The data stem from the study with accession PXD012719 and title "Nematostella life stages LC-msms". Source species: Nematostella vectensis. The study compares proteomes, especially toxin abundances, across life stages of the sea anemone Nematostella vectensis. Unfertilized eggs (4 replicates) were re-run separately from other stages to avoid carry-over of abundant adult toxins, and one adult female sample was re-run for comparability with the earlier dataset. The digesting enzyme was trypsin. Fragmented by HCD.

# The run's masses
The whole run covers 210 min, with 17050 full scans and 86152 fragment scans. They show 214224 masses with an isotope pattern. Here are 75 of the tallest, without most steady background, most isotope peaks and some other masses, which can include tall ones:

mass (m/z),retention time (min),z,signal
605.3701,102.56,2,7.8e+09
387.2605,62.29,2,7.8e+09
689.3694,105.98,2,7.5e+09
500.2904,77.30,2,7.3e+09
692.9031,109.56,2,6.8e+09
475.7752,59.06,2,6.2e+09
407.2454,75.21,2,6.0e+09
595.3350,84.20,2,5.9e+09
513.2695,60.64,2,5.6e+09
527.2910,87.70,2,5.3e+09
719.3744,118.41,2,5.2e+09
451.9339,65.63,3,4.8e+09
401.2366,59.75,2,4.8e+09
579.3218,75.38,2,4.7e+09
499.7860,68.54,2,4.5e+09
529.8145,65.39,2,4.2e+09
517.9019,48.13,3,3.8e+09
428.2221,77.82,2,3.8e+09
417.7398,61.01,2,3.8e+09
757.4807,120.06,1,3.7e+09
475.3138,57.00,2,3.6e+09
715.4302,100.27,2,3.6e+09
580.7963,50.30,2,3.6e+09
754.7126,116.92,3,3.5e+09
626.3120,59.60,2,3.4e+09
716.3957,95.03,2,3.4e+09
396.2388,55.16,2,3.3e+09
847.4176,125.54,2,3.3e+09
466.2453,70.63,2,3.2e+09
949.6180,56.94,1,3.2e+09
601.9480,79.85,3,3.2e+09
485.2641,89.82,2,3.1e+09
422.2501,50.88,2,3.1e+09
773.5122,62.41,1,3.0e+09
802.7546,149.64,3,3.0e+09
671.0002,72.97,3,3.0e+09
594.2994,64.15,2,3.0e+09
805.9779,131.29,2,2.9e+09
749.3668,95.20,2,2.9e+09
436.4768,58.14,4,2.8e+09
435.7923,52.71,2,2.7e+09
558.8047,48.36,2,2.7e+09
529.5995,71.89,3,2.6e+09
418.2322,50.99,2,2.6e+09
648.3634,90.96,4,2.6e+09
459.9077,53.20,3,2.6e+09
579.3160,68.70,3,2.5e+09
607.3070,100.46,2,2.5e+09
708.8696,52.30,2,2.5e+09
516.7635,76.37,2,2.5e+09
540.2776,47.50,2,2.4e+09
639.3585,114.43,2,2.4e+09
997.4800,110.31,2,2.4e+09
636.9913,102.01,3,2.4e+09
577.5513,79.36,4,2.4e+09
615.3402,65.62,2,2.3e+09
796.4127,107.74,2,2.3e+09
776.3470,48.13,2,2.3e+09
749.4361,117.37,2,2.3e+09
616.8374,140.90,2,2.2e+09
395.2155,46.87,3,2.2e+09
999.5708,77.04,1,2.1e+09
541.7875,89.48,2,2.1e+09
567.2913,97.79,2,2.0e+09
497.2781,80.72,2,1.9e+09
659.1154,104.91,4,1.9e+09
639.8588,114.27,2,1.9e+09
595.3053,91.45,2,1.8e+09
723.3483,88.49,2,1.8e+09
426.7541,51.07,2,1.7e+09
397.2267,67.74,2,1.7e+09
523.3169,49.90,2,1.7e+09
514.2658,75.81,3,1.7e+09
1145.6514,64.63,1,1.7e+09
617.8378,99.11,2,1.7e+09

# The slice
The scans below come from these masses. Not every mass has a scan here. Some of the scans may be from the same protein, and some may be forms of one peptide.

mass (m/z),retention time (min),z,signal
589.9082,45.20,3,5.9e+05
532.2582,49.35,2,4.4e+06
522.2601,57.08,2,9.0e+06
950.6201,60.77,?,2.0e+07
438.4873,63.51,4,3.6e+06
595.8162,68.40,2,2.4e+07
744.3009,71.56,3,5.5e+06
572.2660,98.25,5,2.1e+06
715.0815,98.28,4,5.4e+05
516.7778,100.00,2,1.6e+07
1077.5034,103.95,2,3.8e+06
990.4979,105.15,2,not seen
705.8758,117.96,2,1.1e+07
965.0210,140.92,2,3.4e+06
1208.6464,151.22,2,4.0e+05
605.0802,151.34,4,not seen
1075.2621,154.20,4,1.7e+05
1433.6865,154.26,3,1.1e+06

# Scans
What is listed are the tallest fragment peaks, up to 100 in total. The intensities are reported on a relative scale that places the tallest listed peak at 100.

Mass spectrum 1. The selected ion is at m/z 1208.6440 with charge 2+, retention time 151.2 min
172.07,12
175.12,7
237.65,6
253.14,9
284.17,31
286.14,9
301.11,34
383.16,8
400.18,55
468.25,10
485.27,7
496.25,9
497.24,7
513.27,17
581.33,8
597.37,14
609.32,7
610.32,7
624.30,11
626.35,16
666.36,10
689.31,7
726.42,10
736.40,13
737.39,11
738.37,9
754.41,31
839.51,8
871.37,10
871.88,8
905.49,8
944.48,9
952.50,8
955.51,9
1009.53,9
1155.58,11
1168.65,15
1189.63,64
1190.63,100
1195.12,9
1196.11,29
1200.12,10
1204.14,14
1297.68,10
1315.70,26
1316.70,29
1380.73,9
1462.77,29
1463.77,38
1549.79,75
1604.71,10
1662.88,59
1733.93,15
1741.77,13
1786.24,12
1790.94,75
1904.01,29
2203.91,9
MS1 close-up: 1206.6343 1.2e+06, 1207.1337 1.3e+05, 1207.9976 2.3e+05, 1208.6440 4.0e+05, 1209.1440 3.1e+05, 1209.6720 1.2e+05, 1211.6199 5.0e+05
Ranked matches:
#1 NGEVLLGALSFFNTNLETLVHK | 99%
Marked peaks: 172.07 -> b2, 284.17 -> y2, 286.14 -> int(GEV), 301.11 -> b3, 383.16 -> b4-NH3, 400.18 -> b4, 485.27 -> a5, 496.25 -> b5-NH3, 513.27 -> b5, 597.37 -> y5, 609.32 -> b6-NH3, 626.35 -> b6, 666.36 -> b7-NH3, 726.42 -> y6, 736.40 -> b8-H2O, 737.39 -> b8-NH3, 754.41 -> b8, 839.51 -> y7, 952.50 -> y17(2+), 1168.65 -> y10, 1200.12 -> p-NH3(2+), 1297.68 -> y11-H2O, 1315.70 -> y11, 1316.70 -> y11 isotope, 1462.77 -> y12, 1463.77 -> b14, 1549.79 -> y13, 1662.88 -> y14, 1733.93 -> y15, 1790.94 -> y16, 1904.01 -> y17

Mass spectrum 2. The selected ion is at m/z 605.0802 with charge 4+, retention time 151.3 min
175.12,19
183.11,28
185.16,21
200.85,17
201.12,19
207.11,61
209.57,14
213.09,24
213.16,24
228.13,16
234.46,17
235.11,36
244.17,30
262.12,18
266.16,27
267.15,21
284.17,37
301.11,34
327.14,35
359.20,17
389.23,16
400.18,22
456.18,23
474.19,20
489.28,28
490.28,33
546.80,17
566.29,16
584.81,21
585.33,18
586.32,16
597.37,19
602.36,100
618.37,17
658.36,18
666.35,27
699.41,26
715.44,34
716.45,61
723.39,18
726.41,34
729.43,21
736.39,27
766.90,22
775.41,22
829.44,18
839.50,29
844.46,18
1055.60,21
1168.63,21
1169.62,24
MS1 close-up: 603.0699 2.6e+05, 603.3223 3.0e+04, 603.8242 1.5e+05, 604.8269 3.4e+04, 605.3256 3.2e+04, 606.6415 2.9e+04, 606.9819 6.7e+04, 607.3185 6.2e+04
Ranked matches:
#1 NGEVLLGALSFFNTNLETLVHK picked at isotope +1 | 90%
Marked peaks: 266.16 -> y2-H2O, 267.15 -> y2-NH3, 284.17 -> y2, 301.11 -> b3, 400.18 -> b4, 584.81 -> y10(2+), 597.37 -> y5, 658.36 -> y11(2+), 666.35 -> b7-NH3, 726.41 -> y6, 736.39 -> b8-H2O, 766.90 -> y13-NH3(2+), 775.41 -> y13(2+), 839.50 -> y7, 1168.63 -> y10

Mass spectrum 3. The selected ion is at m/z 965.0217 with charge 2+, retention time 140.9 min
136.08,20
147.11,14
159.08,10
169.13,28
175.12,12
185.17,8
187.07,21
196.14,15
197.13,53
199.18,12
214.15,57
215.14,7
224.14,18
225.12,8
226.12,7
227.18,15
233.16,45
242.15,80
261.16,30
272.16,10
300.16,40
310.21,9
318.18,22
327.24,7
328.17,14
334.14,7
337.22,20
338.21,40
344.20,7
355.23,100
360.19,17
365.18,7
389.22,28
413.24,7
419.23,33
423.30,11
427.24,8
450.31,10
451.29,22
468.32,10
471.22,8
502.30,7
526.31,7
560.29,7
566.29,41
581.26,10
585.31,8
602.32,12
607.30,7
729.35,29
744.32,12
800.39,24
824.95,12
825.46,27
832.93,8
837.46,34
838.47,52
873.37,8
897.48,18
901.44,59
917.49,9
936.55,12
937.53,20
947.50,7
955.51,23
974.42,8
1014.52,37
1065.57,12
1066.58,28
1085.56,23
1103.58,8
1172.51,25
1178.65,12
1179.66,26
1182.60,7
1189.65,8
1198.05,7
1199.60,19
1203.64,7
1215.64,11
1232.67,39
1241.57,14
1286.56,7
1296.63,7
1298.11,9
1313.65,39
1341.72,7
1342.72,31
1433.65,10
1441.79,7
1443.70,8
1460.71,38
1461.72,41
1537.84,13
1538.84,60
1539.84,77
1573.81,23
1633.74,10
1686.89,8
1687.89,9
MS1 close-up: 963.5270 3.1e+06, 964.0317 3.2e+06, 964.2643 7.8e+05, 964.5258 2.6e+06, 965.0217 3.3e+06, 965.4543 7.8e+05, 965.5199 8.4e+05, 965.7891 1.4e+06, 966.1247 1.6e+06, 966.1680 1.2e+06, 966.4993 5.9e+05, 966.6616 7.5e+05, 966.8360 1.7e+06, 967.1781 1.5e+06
Ranked matches:
#1 QLLLFNNAITAYFTGNK picked at isotope +1 | 99%
Marked peaks: 136.08 -> imm Y, 147.11 -> y1, 159.08 -> int(TG), 197.13 -> int(IT-H2O), 199.18 -> int(LL-CO), 214.15 -> a2, 215.14 -> int(IT), 224.14 -> b2-H2O, 225.12 -> b2-NH3, 227.18 -> int(LL), 242.15 -> b2, 261.16 -> y2, 318.18 -> y3, 327.24 -> a3, 337.22 -> b3-H2O, 338.21 -> b3-NH3, 355.23 -> b3, 419.23 -> y4, 450.31 -> b4-H2O, 451.29 -> b4-NH3, 468.32 -> b4, 566.29 -> y5, 729.35 -> y6, 800.39 -> y7, 825.46 -> b7-H2O, 897.48 -> b8-NH3, 901.44 -> y8, 955.51 -> p-H2O(2+), 1014.52 -> y9, 1085.56 -> y10, 1199.60 -> y11, 1296.63 -> y12-NH3, 1313.65 -> y12, 1443.70 -> y13-NH3, 1460.71 -> y13, 1461.72 -> y13 isotope, 1573.81 -> y14, 1686.89 -> y15, 1687.89 -> y15 isotope

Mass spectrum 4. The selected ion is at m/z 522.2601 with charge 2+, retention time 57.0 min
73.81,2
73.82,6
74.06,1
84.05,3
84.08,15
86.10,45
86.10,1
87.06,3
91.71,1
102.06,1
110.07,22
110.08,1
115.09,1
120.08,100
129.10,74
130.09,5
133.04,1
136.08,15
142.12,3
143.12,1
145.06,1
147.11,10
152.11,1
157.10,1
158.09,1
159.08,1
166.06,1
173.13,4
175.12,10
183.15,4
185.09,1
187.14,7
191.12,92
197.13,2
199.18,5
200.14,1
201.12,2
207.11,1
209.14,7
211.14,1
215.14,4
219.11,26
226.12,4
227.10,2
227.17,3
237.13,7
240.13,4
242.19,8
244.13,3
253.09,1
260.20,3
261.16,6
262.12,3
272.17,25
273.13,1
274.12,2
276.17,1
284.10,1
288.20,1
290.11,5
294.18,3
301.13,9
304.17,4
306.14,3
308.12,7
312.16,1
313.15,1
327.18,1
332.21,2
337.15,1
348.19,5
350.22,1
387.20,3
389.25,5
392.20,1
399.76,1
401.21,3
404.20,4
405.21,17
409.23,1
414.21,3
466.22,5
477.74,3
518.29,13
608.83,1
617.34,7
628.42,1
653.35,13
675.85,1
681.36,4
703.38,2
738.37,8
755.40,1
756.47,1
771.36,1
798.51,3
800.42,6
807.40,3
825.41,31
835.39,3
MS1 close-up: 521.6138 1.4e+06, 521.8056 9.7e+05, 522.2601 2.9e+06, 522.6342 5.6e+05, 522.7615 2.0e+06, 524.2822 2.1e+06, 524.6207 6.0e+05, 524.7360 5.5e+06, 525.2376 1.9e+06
Ranked matches:
#1 AFSGYLGSNK | 99%
Marked peaks: 84.08 -> imm K-NH3, 86.10 -> imm L/I, 87.06 -> imm N, 120.08 -> imm F, 129.10 -> y1-H2O, 130.09 -> y1-NH3, 136.08 -> imm Y, 145.06 -> int(SG), 147.11 -> y1, 191.12 -> a2, 219.11 -> b2, 244.13 -> y2-NH3, 261.16 -> y2, 290.11 -> int(SGY-H2O), 306.14 -> b3, 308.12 -> int(SGY), 348.19 -> y3, 387.20 -> y4-H2O, 404.20 -> y8-H2O(2+), 405.21 -> y4, 477.74 -> y9-H2O(2+), 518.29 -> y5, 681.36 -> y6, 738.37 -> y7, 807.40 -> y8-H2O, 825.41 -> y8

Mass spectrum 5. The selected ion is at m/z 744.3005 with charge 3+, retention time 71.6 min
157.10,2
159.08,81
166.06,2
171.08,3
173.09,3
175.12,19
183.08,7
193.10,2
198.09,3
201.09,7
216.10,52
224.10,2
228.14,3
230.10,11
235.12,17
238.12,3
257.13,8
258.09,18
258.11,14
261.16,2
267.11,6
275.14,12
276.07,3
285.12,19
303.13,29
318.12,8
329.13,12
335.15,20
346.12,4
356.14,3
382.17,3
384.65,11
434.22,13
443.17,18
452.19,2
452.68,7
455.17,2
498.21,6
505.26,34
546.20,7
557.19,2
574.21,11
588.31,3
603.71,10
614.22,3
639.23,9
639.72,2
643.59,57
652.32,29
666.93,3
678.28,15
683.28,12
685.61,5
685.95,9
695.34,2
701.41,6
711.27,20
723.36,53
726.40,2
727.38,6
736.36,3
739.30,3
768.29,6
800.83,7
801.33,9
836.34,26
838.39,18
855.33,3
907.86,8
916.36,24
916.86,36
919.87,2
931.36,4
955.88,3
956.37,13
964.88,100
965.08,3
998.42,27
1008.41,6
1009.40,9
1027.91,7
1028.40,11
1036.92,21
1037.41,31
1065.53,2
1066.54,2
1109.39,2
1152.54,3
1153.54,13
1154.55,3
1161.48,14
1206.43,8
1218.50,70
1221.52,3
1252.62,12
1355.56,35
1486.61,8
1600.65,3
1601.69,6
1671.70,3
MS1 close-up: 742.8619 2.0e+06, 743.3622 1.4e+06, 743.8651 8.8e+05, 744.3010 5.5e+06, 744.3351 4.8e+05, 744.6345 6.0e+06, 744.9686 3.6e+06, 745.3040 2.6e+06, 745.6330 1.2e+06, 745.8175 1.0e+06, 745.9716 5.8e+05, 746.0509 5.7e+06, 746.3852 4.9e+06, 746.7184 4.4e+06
Ranked matches:
#1 SAGSPC(cam)ANMHGYC(cam)DAFAVC(cam)R | 99%
Marked peaks: 159.08 -> b2, 175.12 -> y1, 198.09 -> b3-H2O, 216.10 -> b3, 230.10 -> int(PC(cam)-CO), 258.09 -> int(PC(cam)), 275.14 -> a4, 276.07 -> int(C(cam)D), 285.12 -> b4-H2O, 303.13 -> b4, 318.12 -> y2-NH3, 329.13 -> int(PC(cam)A), 335.15 -> y2, 346.12 -> int(C(cam)AN), 382.17 -> b5-H2O, 434.22 -> y3, 443.17 -> int(PC(cam)AN), 505.26 -> y4, 574.21 -> int(PC(cam)ANM), 652.32 -> y5, 678.28 -> y11(2+), 711.27 -> int(PC(cam)ANMH), 723.36 -> y6, 800.83 -> y13(2+), 801.33 -> y13(2+) isotope, 836.34 -> y14(2+), 838.39 -> y7, 907.86 -> y15-NH3(2+), 916.36 -> y15(2+), 916.86 -> y15(2+) isotope, 955.88 -> y16-H2O(2+), 956.37 -> y16-NH3(2+), 964.88 -> y16(2+), 998.42 -> y8, 1008.41 -> y17(2+), 1027.91 -> y18-H2O(2+), 1028.40 -> y18-NH3(2+), 1036.92 -> y18(2+), 1037.41 -> y18(2+) isotope, 1161.48 -> y9, 1218.50 -> y10, 1355.56 -> y11, 1486.61 -> y12, 1600.65 -> y13, 1671.70 -> y14

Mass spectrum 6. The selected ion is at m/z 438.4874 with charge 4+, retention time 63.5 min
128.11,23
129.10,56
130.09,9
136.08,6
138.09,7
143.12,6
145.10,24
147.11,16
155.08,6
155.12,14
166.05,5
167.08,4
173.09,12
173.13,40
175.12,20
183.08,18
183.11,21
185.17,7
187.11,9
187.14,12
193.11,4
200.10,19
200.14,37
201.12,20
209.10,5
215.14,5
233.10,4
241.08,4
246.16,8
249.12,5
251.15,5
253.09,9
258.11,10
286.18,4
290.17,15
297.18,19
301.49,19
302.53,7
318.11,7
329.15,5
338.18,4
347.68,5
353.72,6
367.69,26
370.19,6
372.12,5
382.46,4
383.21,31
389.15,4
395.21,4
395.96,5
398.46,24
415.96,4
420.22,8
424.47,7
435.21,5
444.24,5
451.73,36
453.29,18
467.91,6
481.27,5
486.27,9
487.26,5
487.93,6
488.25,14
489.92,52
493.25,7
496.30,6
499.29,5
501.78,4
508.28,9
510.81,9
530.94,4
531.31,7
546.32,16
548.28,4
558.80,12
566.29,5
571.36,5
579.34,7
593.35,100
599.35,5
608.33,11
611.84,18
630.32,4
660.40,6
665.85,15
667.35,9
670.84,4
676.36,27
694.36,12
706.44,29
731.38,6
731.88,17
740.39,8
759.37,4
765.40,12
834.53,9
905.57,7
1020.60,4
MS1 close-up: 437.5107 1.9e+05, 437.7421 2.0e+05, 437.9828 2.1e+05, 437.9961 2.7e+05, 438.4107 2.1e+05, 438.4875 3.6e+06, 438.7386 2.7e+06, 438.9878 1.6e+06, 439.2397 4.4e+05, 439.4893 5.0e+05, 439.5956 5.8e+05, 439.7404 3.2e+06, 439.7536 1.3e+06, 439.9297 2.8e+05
Ranked matches:
#1 VTAQEMADAKLPLHAR | 99%
Marked peaks: 173.13 -> a2, 175.12 -> y1, 183.11 -> b2-H2O, 201.12 -> b2, 246.16 -> y2, 258.11 -> int(ADA), 297.18 -> y5(2+), 302.53 -> y8(3+), 318.11 -> int(MAD), 329.15 -> int(AQE), 353.72 -> y6(2+), 389.15 -> int(QEM), 453.29 -> y8(2+), 496.30 -> y4, 510.81 -> y9(2+), 546.32 -> y10(2+), 593.35 -> y5, 611.84 -> y11(2+), 667.35 -> y12-H2O(2+), 676.36 -> y12(2+), 706.44 -> y6, 731.38 -> y13-H2O(2+), 731.88 -> y13-NH3(2+), 740.39 -> y13(2+), 834.53 -> y7, 905.57 -> y8, 1020.60 -> y9

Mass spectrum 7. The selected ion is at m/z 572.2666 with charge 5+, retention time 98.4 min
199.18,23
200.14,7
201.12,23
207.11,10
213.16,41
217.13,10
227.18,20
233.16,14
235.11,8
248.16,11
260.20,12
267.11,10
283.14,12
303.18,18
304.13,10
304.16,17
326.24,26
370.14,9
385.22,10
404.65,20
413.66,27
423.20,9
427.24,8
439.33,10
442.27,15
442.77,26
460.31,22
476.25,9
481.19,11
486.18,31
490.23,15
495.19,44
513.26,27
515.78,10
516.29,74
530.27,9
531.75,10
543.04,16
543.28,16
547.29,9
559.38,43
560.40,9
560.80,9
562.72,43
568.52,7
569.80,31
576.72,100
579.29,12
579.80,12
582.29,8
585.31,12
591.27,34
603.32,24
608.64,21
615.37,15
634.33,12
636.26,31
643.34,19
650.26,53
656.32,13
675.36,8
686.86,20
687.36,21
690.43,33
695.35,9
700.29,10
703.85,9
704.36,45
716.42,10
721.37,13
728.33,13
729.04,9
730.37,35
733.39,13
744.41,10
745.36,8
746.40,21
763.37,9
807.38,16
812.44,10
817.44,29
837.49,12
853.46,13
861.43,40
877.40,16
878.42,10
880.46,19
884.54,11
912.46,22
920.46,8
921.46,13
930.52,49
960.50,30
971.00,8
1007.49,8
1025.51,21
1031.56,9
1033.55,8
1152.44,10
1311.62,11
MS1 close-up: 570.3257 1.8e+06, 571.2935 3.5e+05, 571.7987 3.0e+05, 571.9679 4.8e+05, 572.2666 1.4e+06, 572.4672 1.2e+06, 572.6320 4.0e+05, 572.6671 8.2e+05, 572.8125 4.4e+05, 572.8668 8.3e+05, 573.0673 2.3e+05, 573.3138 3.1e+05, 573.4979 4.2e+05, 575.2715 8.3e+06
Ranked matches:
#1 HEGYDHSYYFVSSFIGDHIAFHTK | 99%
Marked peaks: 248.16 -> y2, 267.11 -> b2, 370.14 -> b6(2+), 385.22 -> y3, 404.65 -> b7-H2O(2+), 413.66 -> b7(2+), 423.20 -> int(IGDH), 427.24 -> y7(2+), 486.18 -> b8-H2O(2+), 495.19 -> b8(2+), 513.26 -> y9(2+), 560.80 -> y10-H2O(2+), 569.80 -> y10(2+), 576.72 -> b9(2+), 585.31 -> y5-H2O, 603.32 -> y5, 634.33 -> y11-H2O(2+), 643.34 -> y11(2+), 650.26 -> b10(2+), 686.86 -> y12(2+), 687.36 -> y12(2+) isotope, 716.42 -> y6, 721.37 -> y13-H2O(2+), 730.37 -> y13(2+), 853.46 -> y7, 1007.49 -> y9-H2O, 1025.51 -> y9, 1152.44 -> b9

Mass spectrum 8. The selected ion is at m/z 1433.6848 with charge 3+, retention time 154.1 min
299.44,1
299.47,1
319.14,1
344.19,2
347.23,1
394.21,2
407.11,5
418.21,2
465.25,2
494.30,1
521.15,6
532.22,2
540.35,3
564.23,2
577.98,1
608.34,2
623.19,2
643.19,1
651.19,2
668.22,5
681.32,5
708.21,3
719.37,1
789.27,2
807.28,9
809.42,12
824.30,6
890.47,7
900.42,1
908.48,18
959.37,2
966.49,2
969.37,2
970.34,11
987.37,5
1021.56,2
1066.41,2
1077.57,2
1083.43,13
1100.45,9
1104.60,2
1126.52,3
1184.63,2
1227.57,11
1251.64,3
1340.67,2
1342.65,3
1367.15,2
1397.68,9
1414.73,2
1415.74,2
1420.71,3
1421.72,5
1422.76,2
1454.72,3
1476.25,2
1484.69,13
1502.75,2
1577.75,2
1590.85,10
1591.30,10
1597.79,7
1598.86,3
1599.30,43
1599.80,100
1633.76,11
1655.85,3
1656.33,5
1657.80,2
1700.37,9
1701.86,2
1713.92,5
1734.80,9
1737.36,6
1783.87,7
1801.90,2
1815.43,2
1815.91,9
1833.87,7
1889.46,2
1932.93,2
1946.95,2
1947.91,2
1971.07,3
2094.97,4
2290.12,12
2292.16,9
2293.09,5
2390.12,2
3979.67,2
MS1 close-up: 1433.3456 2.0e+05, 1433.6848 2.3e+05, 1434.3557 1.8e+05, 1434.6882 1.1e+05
Ranked matches:
#1 C(cam)DMNFGVYIPPQAASEKVPVFYWLSGLTC(cam)TEQNFVTK picked at isotope +2 | 65%
#2 C(cam)DMNFGVYIPPQ(deam)AASEKVPVFYWLSGLTC(cam)TEQNFVTK picked at isotope +1 | 30%
The 1 Da shift has two readings: isotope or deamidation.
Marked peaks (first sequence): 319.14 -> int(NFG), 344.19 -> int(PVF), 347.23 -> y3, 394.21 -> int(PPQA), 407.11 -> b3, 465.25 -> int(PPQAA), 494.30 -> y4, 521.15 -> b4, 608.34 -> y5, 651.19 -> b5-NH3, 668.22 -> b5, 708.21 -> b6-NH3, 719.37 -> y6-NH3, 807.28 -> b7-NH3, 824.30 -> b7, 966.49 -> y8, 969.37 -> b8-H2O, 970.34 -> b8-NH3, 987.37 -> b8, 1083.43 -> b9-NH3, 1100.45 -> b9, 1126.52 -> y9, 1227.57 -> y10, 1340.67 -> y11, 1397.68 -> y12, 1484.69 -> y13, 1577.75 -> b28-NH3(2+), 1597.79 -> y14, 1599.30 -> y28(2+), 1599.80 -> y28(2+) isotope, 1655.85 -> y29(2+), 1657.80 -> b29-NH3(2+), 1737.36 -> y30(2+), 1783.87 -> y15, 1815.43 -> y32(2+), 1946.95 -> y16, 2290.12 -> y19

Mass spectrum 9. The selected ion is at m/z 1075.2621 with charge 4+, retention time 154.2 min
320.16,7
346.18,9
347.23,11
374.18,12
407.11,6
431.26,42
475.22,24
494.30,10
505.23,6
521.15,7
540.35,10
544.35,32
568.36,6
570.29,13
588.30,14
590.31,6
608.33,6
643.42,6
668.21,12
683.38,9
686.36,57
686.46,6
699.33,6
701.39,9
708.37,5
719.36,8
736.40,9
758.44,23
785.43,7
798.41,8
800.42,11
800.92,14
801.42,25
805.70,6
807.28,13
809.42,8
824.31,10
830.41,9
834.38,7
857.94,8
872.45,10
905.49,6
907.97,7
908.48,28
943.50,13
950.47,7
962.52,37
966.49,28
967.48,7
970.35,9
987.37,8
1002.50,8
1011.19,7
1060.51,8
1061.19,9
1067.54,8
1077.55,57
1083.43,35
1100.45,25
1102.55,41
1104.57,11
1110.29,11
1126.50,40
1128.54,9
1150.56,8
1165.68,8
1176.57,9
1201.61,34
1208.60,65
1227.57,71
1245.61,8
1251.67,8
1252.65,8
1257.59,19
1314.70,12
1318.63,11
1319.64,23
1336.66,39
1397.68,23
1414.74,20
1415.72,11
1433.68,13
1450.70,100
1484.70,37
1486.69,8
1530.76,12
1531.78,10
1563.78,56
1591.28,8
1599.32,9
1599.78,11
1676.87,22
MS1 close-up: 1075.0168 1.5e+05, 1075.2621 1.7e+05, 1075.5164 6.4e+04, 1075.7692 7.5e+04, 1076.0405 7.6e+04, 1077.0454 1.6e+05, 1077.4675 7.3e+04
Ranked matches:
#1 C(cam)DMNFGVYIPPQAASEKVPVFYWLSGLTC(cam)TEQNFVTK picked at isotope +1 | 80%
#2 C(cam)DMNFGVYIPPQ(deam)AASEKVPVFYWLSGLTC(cam)TEQNFVTK | 10%
The 1 Da shift has two readings: isotope or deamidation.
Marked peaks (first sequence): 320.16 -> int(GVY), 347.23 -> y3, 407.11 -> b3, 494.30 -> y4, 521.15 -> b4, 608.33 -> y5, 668.21 -> b5, 699.33 -> y12(2+), 736.40 -> y6, 807.28 -> b7-NH3, 824.31 -> b7, 966.49 -> y8, 970.35 -> b8-NH3, 987.37 -> b8, 1083.43 -> b9-NH3, 1100.45 -> b9, 1102.55 -> b20(2+), 1126.50 -> y9, 1227.57 -> y10, 1257.59 -> b22(2+), 1397.68 -> y12, 1450.70 -> b25(2+), 1484.70 -> y13, 1599.32 -> y28(2+)

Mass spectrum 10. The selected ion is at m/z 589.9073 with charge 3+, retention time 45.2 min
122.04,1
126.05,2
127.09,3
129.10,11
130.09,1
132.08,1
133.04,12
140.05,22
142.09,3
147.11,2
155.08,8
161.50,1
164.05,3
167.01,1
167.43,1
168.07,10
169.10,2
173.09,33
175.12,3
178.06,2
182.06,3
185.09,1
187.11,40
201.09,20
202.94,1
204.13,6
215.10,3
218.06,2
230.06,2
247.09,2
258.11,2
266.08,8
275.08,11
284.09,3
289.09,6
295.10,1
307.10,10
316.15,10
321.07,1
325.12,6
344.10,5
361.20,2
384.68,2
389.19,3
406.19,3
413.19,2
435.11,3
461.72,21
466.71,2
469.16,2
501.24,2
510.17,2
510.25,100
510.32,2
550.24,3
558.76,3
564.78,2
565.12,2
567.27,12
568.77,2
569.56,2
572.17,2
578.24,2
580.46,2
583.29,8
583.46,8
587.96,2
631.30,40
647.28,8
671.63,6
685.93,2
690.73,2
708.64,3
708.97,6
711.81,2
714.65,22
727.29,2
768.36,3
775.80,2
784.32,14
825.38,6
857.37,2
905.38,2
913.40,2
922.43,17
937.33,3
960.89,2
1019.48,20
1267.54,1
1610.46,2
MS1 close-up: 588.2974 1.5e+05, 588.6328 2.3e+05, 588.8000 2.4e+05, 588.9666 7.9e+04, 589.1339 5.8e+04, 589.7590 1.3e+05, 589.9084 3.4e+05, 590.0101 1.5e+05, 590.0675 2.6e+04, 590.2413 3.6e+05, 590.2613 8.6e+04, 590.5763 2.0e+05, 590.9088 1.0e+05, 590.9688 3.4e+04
Ranked matches:
#1 AEGGC(cam)C(cam)NPPGHPQAC(cam)R | 99%
Marked peaks: 127.09 -> int(PG-CO), 133.04 -> imm C(cam), 155.08 -> int(PG), 173.09 -> a2, 175.12 -> y1, 201.09 -> b2, 218.06 -> int(GC(cam)), 247.09 -> int(C(cam)N-CO), 258.11 -> b3, 275.08 -> int(C(cam)N), 316.15 -> y5(2+), 321.07 -> int(C(cam)C(cam)), 384.68 -> y6(2+), 389.19 -> int(PPGH), 406.19 -> y3, 413.19 -> y7(2+), 435.11 -> int(C(cam)C(cam)N), 461.72 -> y8(2+), 510.25 -> y9(2+), 558.76 -> y10-NH3(2+), 567.27 -> y10(2+), 631.30 -> y5, 647.28 -> y11(2+), 768.36 -> y6, 775.80 -> y14-NH3(2+), 784.32 -> y14(2+), 825.38 -> y7, 922.43 -> y8, 1019.48 -> y9

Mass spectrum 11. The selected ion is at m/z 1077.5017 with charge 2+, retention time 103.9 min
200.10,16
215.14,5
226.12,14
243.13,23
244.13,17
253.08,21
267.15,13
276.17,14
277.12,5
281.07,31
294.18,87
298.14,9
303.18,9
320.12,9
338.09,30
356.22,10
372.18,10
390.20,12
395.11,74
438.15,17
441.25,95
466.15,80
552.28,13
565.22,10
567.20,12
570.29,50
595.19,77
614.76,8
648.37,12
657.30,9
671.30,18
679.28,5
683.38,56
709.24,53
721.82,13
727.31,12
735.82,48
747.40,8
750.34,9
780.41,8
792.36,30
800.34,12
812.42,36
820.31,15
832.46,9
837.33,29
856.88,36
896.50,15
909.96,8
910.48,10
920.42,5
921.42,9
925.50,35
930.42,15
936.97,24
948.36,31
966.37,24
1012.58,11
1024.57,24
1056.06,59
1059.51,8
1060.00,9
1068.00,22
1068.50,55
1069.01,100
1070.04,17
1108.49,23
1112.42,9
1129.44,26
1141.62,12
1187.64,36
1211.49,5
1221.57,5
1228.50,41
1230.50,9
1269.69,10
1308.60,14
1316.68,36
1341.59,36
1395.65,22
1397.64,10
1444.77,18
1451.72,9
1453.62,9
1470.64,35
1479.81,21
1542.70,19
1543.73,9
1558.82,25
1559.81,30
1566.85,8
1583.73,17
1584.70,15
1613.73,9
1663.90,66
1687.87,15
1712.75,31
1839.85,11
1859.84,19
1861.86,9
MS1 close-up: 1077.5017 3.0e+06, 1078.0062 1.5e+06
Ranked matches:
#1 AQNPEAFSSITEQMMQNAR picked at isotope +1 | 80%
Marked peaks: 200.10 -> b2, 750.34 -> y6, 920.42 -> y16(2+), 1068.00 -> p-H2O(2+), 1068.50 -> p-H2O(2+) isotope, 1108.49 -> y9, 1221.57 -> y10, 1308.60 -> y11, 1395.65 -> y12, 1542.70 -> y13, 1613.73 -> y14, 1839.85 -> y16

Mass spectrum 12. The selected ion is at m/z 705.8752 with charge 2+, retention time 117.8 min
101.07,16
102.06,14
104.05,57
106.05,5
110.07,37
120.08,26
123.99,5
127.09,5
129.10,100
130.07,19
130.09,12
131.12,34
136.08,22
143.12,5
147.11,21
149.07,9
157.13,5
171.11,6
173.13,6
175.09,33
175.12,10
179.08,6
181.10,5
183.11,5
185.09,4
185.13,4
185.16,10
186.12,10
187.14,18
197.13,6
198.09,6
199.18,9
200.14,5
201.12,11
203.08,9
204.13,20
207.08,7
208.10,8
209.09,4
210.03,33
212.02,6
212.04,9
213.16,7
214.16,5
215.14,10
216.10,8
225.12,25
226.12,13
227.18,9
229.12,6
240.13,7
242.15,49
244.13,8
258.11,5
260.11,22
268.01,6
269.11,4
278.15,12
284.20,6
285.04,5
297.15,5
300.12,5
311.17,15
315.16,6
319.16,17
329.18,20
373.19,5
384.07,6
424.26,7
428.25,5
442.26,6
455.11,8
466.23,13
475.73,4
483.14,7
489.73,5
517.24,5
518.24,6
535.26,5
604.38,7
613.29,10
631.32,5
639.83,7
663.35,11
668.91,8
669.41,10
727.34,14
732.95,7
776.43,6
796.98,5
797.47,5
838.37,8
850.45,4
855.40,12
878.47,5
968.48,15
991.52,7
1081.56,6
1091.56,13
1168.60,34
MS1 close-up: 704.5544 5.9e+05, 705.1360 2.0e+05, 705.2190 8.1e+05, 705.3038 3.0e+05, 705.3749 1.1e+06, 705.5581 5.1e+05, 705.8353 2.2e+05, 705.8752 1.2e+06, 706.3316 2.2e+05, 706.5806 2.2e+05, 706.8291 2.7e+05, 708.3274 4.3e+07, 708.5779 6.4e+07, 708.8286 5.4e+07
Ranked matches: unknown

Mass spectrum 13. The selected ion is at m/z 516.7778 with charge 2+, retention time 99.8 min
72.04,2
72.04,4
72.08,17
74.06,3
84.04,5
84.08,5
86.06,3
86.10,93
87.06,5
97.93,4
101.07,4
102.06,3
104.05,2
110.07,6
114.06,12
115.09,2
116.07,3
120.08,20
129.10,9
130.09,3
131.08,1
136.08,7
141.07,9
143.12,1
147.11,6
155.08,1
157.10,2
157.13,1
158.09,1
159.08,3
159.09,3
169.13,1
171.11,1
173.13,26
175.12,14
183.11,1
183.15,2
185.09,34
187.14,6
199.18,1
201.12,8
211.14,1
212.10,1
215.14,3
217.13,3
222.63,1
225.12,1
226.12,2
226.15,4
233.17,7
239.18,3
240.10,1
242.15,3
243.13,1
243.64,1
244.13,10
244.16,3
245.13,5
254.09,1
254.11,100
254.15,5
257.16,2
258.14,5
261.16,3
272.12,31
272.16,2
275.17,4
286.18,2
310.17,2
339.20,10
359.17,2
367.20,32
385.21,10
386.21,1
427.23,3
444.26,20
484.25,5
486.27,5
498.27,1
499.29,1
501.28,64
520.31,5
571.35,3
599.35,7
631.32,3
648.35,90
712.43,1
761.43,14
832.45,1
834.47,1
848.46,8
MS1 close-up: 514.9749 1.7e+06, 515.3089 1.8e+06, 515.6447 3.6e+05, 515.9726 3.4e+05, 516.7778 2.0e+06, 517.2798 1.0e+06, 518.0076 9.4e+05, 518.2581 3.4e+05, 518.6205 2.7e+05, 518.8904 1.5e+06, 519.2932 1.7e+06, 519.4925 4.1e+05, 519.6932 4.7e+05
Ranked matches:
#1 (ac)-AASLFGPTAR | 99%
Marked peaks: 74.06 -> imm T, 86.06 -> a1, 86.10 -> imm L/I, 114.06 -> b1, 120.08 -> imm F, 131.08 -> int(AS-CO), 141.07 -> int(AS-H2O), 155.08 -> int(GP), 157.10 -> a2, 158.09 -> y1-NH3, 159.08 -> int(AS), 173.13 -> int(SL-CO), 175.12 -> y1, 183.11 -> int(SL-H2O), 185.09 -> b2, 201.12 -> int(SL), 233.17 -> int(LF-CO), 244.13 -> a3, 254.11 -> b3-H2O, 254.15 -> int(ASL-H2O), 261.16 -> int(LF), 272.12 -> b3, 272.16 -> int(ASL), 367.20 -> b4-H2O, 385.21 -> b4, 427.23 -> y4-NH3, 444.26 -> y4, 484.25 -> y5-NH3, 501.28 -> y5, 631.32 -> y6-NH3, 648.35 -> y6, 761.43 -> y7, 848.46 -> y8

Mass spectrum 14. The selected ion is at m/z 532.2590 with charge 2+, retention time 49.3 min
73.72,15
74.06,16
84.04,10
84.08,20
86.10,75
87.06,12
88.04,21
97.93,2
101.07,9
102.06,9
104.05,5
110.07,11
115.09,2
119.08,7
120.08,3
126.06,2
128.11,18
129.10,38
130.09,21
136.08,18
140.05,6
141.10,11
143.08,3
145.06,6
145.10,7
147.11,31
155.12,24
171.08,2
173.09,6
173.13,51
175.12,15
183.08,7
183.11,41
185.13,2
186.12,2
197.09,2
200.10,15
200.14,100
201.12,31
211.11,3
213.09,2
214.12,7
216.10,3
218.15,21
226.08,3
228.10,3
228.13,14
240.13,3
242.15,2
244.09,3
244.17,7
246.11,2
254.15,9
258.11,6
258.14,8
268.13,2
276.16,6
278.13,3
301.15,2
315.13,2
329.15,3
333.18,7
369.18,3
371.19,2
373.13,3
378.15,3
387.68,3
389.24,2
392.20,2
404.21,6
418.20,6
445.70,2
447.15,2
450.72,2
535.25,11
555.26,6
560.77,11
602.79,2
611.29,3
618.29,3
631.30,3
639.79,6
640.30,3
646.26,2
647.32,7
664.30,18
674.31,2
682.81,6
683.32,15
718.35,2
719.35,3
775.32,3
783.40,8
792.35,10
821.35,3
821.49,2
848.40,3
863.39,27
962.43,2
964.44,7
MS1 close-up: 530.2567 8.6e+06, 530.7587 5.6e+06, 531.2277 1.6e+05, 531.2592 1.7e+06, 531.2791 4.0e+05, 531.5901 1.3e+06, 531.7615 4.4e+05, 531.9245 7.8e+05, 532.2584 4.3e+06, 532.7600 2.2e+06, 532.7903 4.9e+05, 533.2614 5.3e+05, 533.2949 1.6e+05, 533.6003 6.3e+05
Relative to scan 6, the neutral mass is about 687.42 Da lighter. The peaks in common include that scan's b2. Moved by the same mass, divided by the ion's charge: that scan's y7 to 147.11 (y1 here), y8 to 218.15 (y2 here), y9 to 333.18 (y3 here), y11(2+) to 268.13 (y5(2+) here).
Ranked matches:
#1 VTAQEMADAK | 99%
Marked peaks: 74.06 -> imm T, 84.04 -> imm E-H2O, 84.08 -> imm K-NH3, 88.04 -> imm D, 101.07 -> imm Q, 102.06 -> imm E, 104.05 -> imm M, 129.10 -> y1-H2O, 130.09 -> y1-NH3, 147.11 -> y1, 173.13 -> a2, 183.11 -> b2-H2O, 200.14 -> y2-H2O, 201.12 -> b2, 218.15 -> y2, 244.17 -> a3, 254.15 -> b3-H2O, 258.11 -> int(ADA), 268.13 -> y5(2+), 301.15 -> int(TAQ), 329.15 -> int(AQE), 333.18 -> y3, 387.68 -> y7-H2O(2+), 404.21 -> y4, 447.15 -> int(EMAD), 535.25 -> y5, 664.30 -> y6, 775.32 -> y7-NH3, 792.35 -> y7, 863.39 -> y8, 964.44 -> y9

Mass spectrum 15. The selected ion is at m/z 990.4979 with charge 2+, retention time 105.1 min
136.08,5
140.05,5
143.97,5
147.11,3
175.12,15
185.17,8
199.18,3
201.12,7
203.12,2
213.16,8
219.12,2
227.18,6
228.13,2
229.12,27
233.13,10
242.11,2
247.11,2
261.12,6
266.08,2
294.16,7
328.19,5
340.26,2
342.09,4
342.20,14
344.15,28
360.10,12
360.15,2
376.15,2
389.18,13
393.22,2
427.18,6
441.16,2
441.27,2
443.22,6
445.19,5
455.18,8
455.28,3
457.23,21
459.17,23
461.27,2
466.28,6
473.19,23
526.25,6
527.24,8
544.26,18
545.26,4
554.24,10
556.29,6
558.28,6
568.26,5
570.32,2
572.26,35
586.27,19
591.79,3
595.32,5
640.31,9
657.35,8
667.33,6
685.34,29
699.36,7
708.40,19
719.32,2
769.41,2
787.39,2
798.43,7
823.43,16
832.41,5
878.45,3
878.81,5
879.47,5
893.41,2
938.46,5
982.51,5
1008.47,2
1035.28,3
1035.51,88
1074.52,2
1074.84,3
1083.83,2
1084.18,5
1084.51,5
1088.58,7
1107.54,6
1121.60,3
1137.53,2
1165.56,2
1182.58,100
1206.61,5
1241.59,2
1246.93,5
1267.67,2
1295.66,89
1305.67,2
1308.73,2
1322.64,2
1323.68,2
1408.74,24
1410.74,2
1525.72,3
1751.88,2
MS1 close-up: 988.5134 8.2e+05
Ranked matches:
#1 VEDDLIIFPDDIEYKR | 99%
Marked peaks: 136.08 -> imm Y, 175.12 -> y1, 199.18 -> int(LI-CO), 201.12 -> a2, 227.18 -> int(LI), 229.12 -> b2, 340.26 -> int(LII), 342.09 -> int(EDD-H2O), 342.20 -> int(DLI), 344.15 -> b3, 360.10 -> int(EDD), 441.16 -> b4-H2O, 455.28 -> int(DLII), 457.23 -> int(DDLI), 459.17 -> b4, 466.28 -> y3, 473.19 -> int(EDDL), 544.26 -> a5, 554.24 -> b5-H2O, 572.26 -> b5, 591.79 -> y9(2+), 595.32 -> y4, 657.35 -> a6, 667.33 -> b6-H2O, 685.34 -> b6, 708.40 -> y5, 798.43 -> b7, 823.43 -> y6, 938.46 -> y7, 1035.51 -> y8, 1165.56 -> y9-NH3, 1182.58 -> y9, 1295.66 -> y10, 1408.74 -> y11, 1751.88 -> y14

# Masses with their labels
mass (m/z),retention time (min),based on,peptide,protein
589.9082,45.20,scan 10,AEGGC(cam)C(cam)NPPGHPQAC(cam)R,ADAM10 endopeptidase (A7SZR7)
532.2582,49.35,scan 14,VTAQEMADAK,NADH dehydrogenase [ubiquinone] 1 beta subcomplex subunit 7 (A7RTS0)
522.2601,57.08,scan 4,AFSGYLGSNK,S-formylglutathione hydrolase (A7S5U3)
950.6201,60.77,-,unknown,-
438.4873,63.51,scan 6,VTAQEMADAKLPLHAR,NADH dehydrogenase [ubiquinone] 1 beta subcomplex subunit 7 (A7RTS0)
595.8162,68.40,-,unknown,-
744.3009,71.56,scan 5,SAGSPC(cam)ANMHGYC(cam)DAFAVC(cam)R,ADAM10 endopeptidase (A7SZR7)
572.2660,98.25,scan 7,HEGYDHSYYFVSSFIGDHIAFHTK,S-formylglutathione hydrolase (A7S5U3)
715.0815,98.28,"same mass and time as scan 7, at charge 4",HEGYDHSYYFVSSFIGDHIAFHTK,S-formylglutathione hydrolase (A7S5U3)
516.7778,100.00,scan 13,(ac)-AASLFGPTAR,Pru domain-containing protein (A7S841)
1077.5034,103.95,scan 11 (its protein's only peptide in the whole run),AQNPEAFSSITEQMMQNAR picked at isotope +1 (uncertain),"Polyamine-modulated factor 1 (A7RSE0), if the peptide is right (rests on one peptide)"
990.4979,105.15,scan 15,VEDDLIIFPDDIEYKR,Pru domain-containing protein (A7S841)
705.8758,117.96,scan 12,unknown,-
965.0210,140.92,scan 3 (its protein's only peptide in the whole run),QLLLFNNAITAYFTGNK picked at isotope +1,AH domain-containing protein (A7RFY9) (rests on one peptide)
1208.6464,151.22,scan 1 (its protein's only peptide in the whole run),NGEVLLGALSFFNTNLETLVHK,AH domain-containing protein (A7RFY9) (rests on one peptide)
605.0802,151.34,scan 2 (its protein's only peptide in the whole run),NGEVLLGALSFFNTNLETLVHK picked at isotope +1,AH domain-containing protein (A7RFY9) (rests on one peptide)
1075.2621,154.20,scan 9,C(cam)DMNFGVYIPPQAASEKVPVFYWLSGLTC(cam)TEQNFVTK picked at isotope +1 (uncertain),S-formylglutathione hydrolase (A7S5U3)
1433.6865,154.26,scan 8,C(cam)DMNFGVYIPPQAASEKVPVFYWLSGLTC(cam)TEQNFVTK picked at isotope +2 (uncertain),S-formylglutathione hydrolase (A7S5U3)

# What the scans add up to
- Scans 1, 2 and 3: 2 peptides of AH domain-containing protein (NEMVEDRAFT_v1g80242, A7RFY9). These scans cover residues 105-126 and 207-223 of its 250 residues.
- Scans 4, 7, 8 and 9: 3 peptides of S-formylglutathione hydrolase (NEMVEDRAFT_v1g243067, A7S5U3). These scans cover residues 28-64, 187-196 and 255-278 of its 279 residues.
- Scans 5 and 10: 2 peptides of ADAM10 endopeptidase (NEMVEDRAFT_v1g175837, A7SZR7). These scans cover residues 455-470 and 595-614 of its 719 residues.
- Scans 6 and 14: 2 peptides of NADH dehydrogenase [ubiquinone] 1 beta subcomplex subunit 7 (NEMVEDRAFT_v1g232250, A7RTS0). These scans cover residues 10-25 of its 82 residues.
- Scans 13 and 15: 2 peptides of Pru domain-containing protein (NEMVEDRAFT_v1g108425, A7S841). These scans cover residues 2-11 and 63-78 of its 166 residues.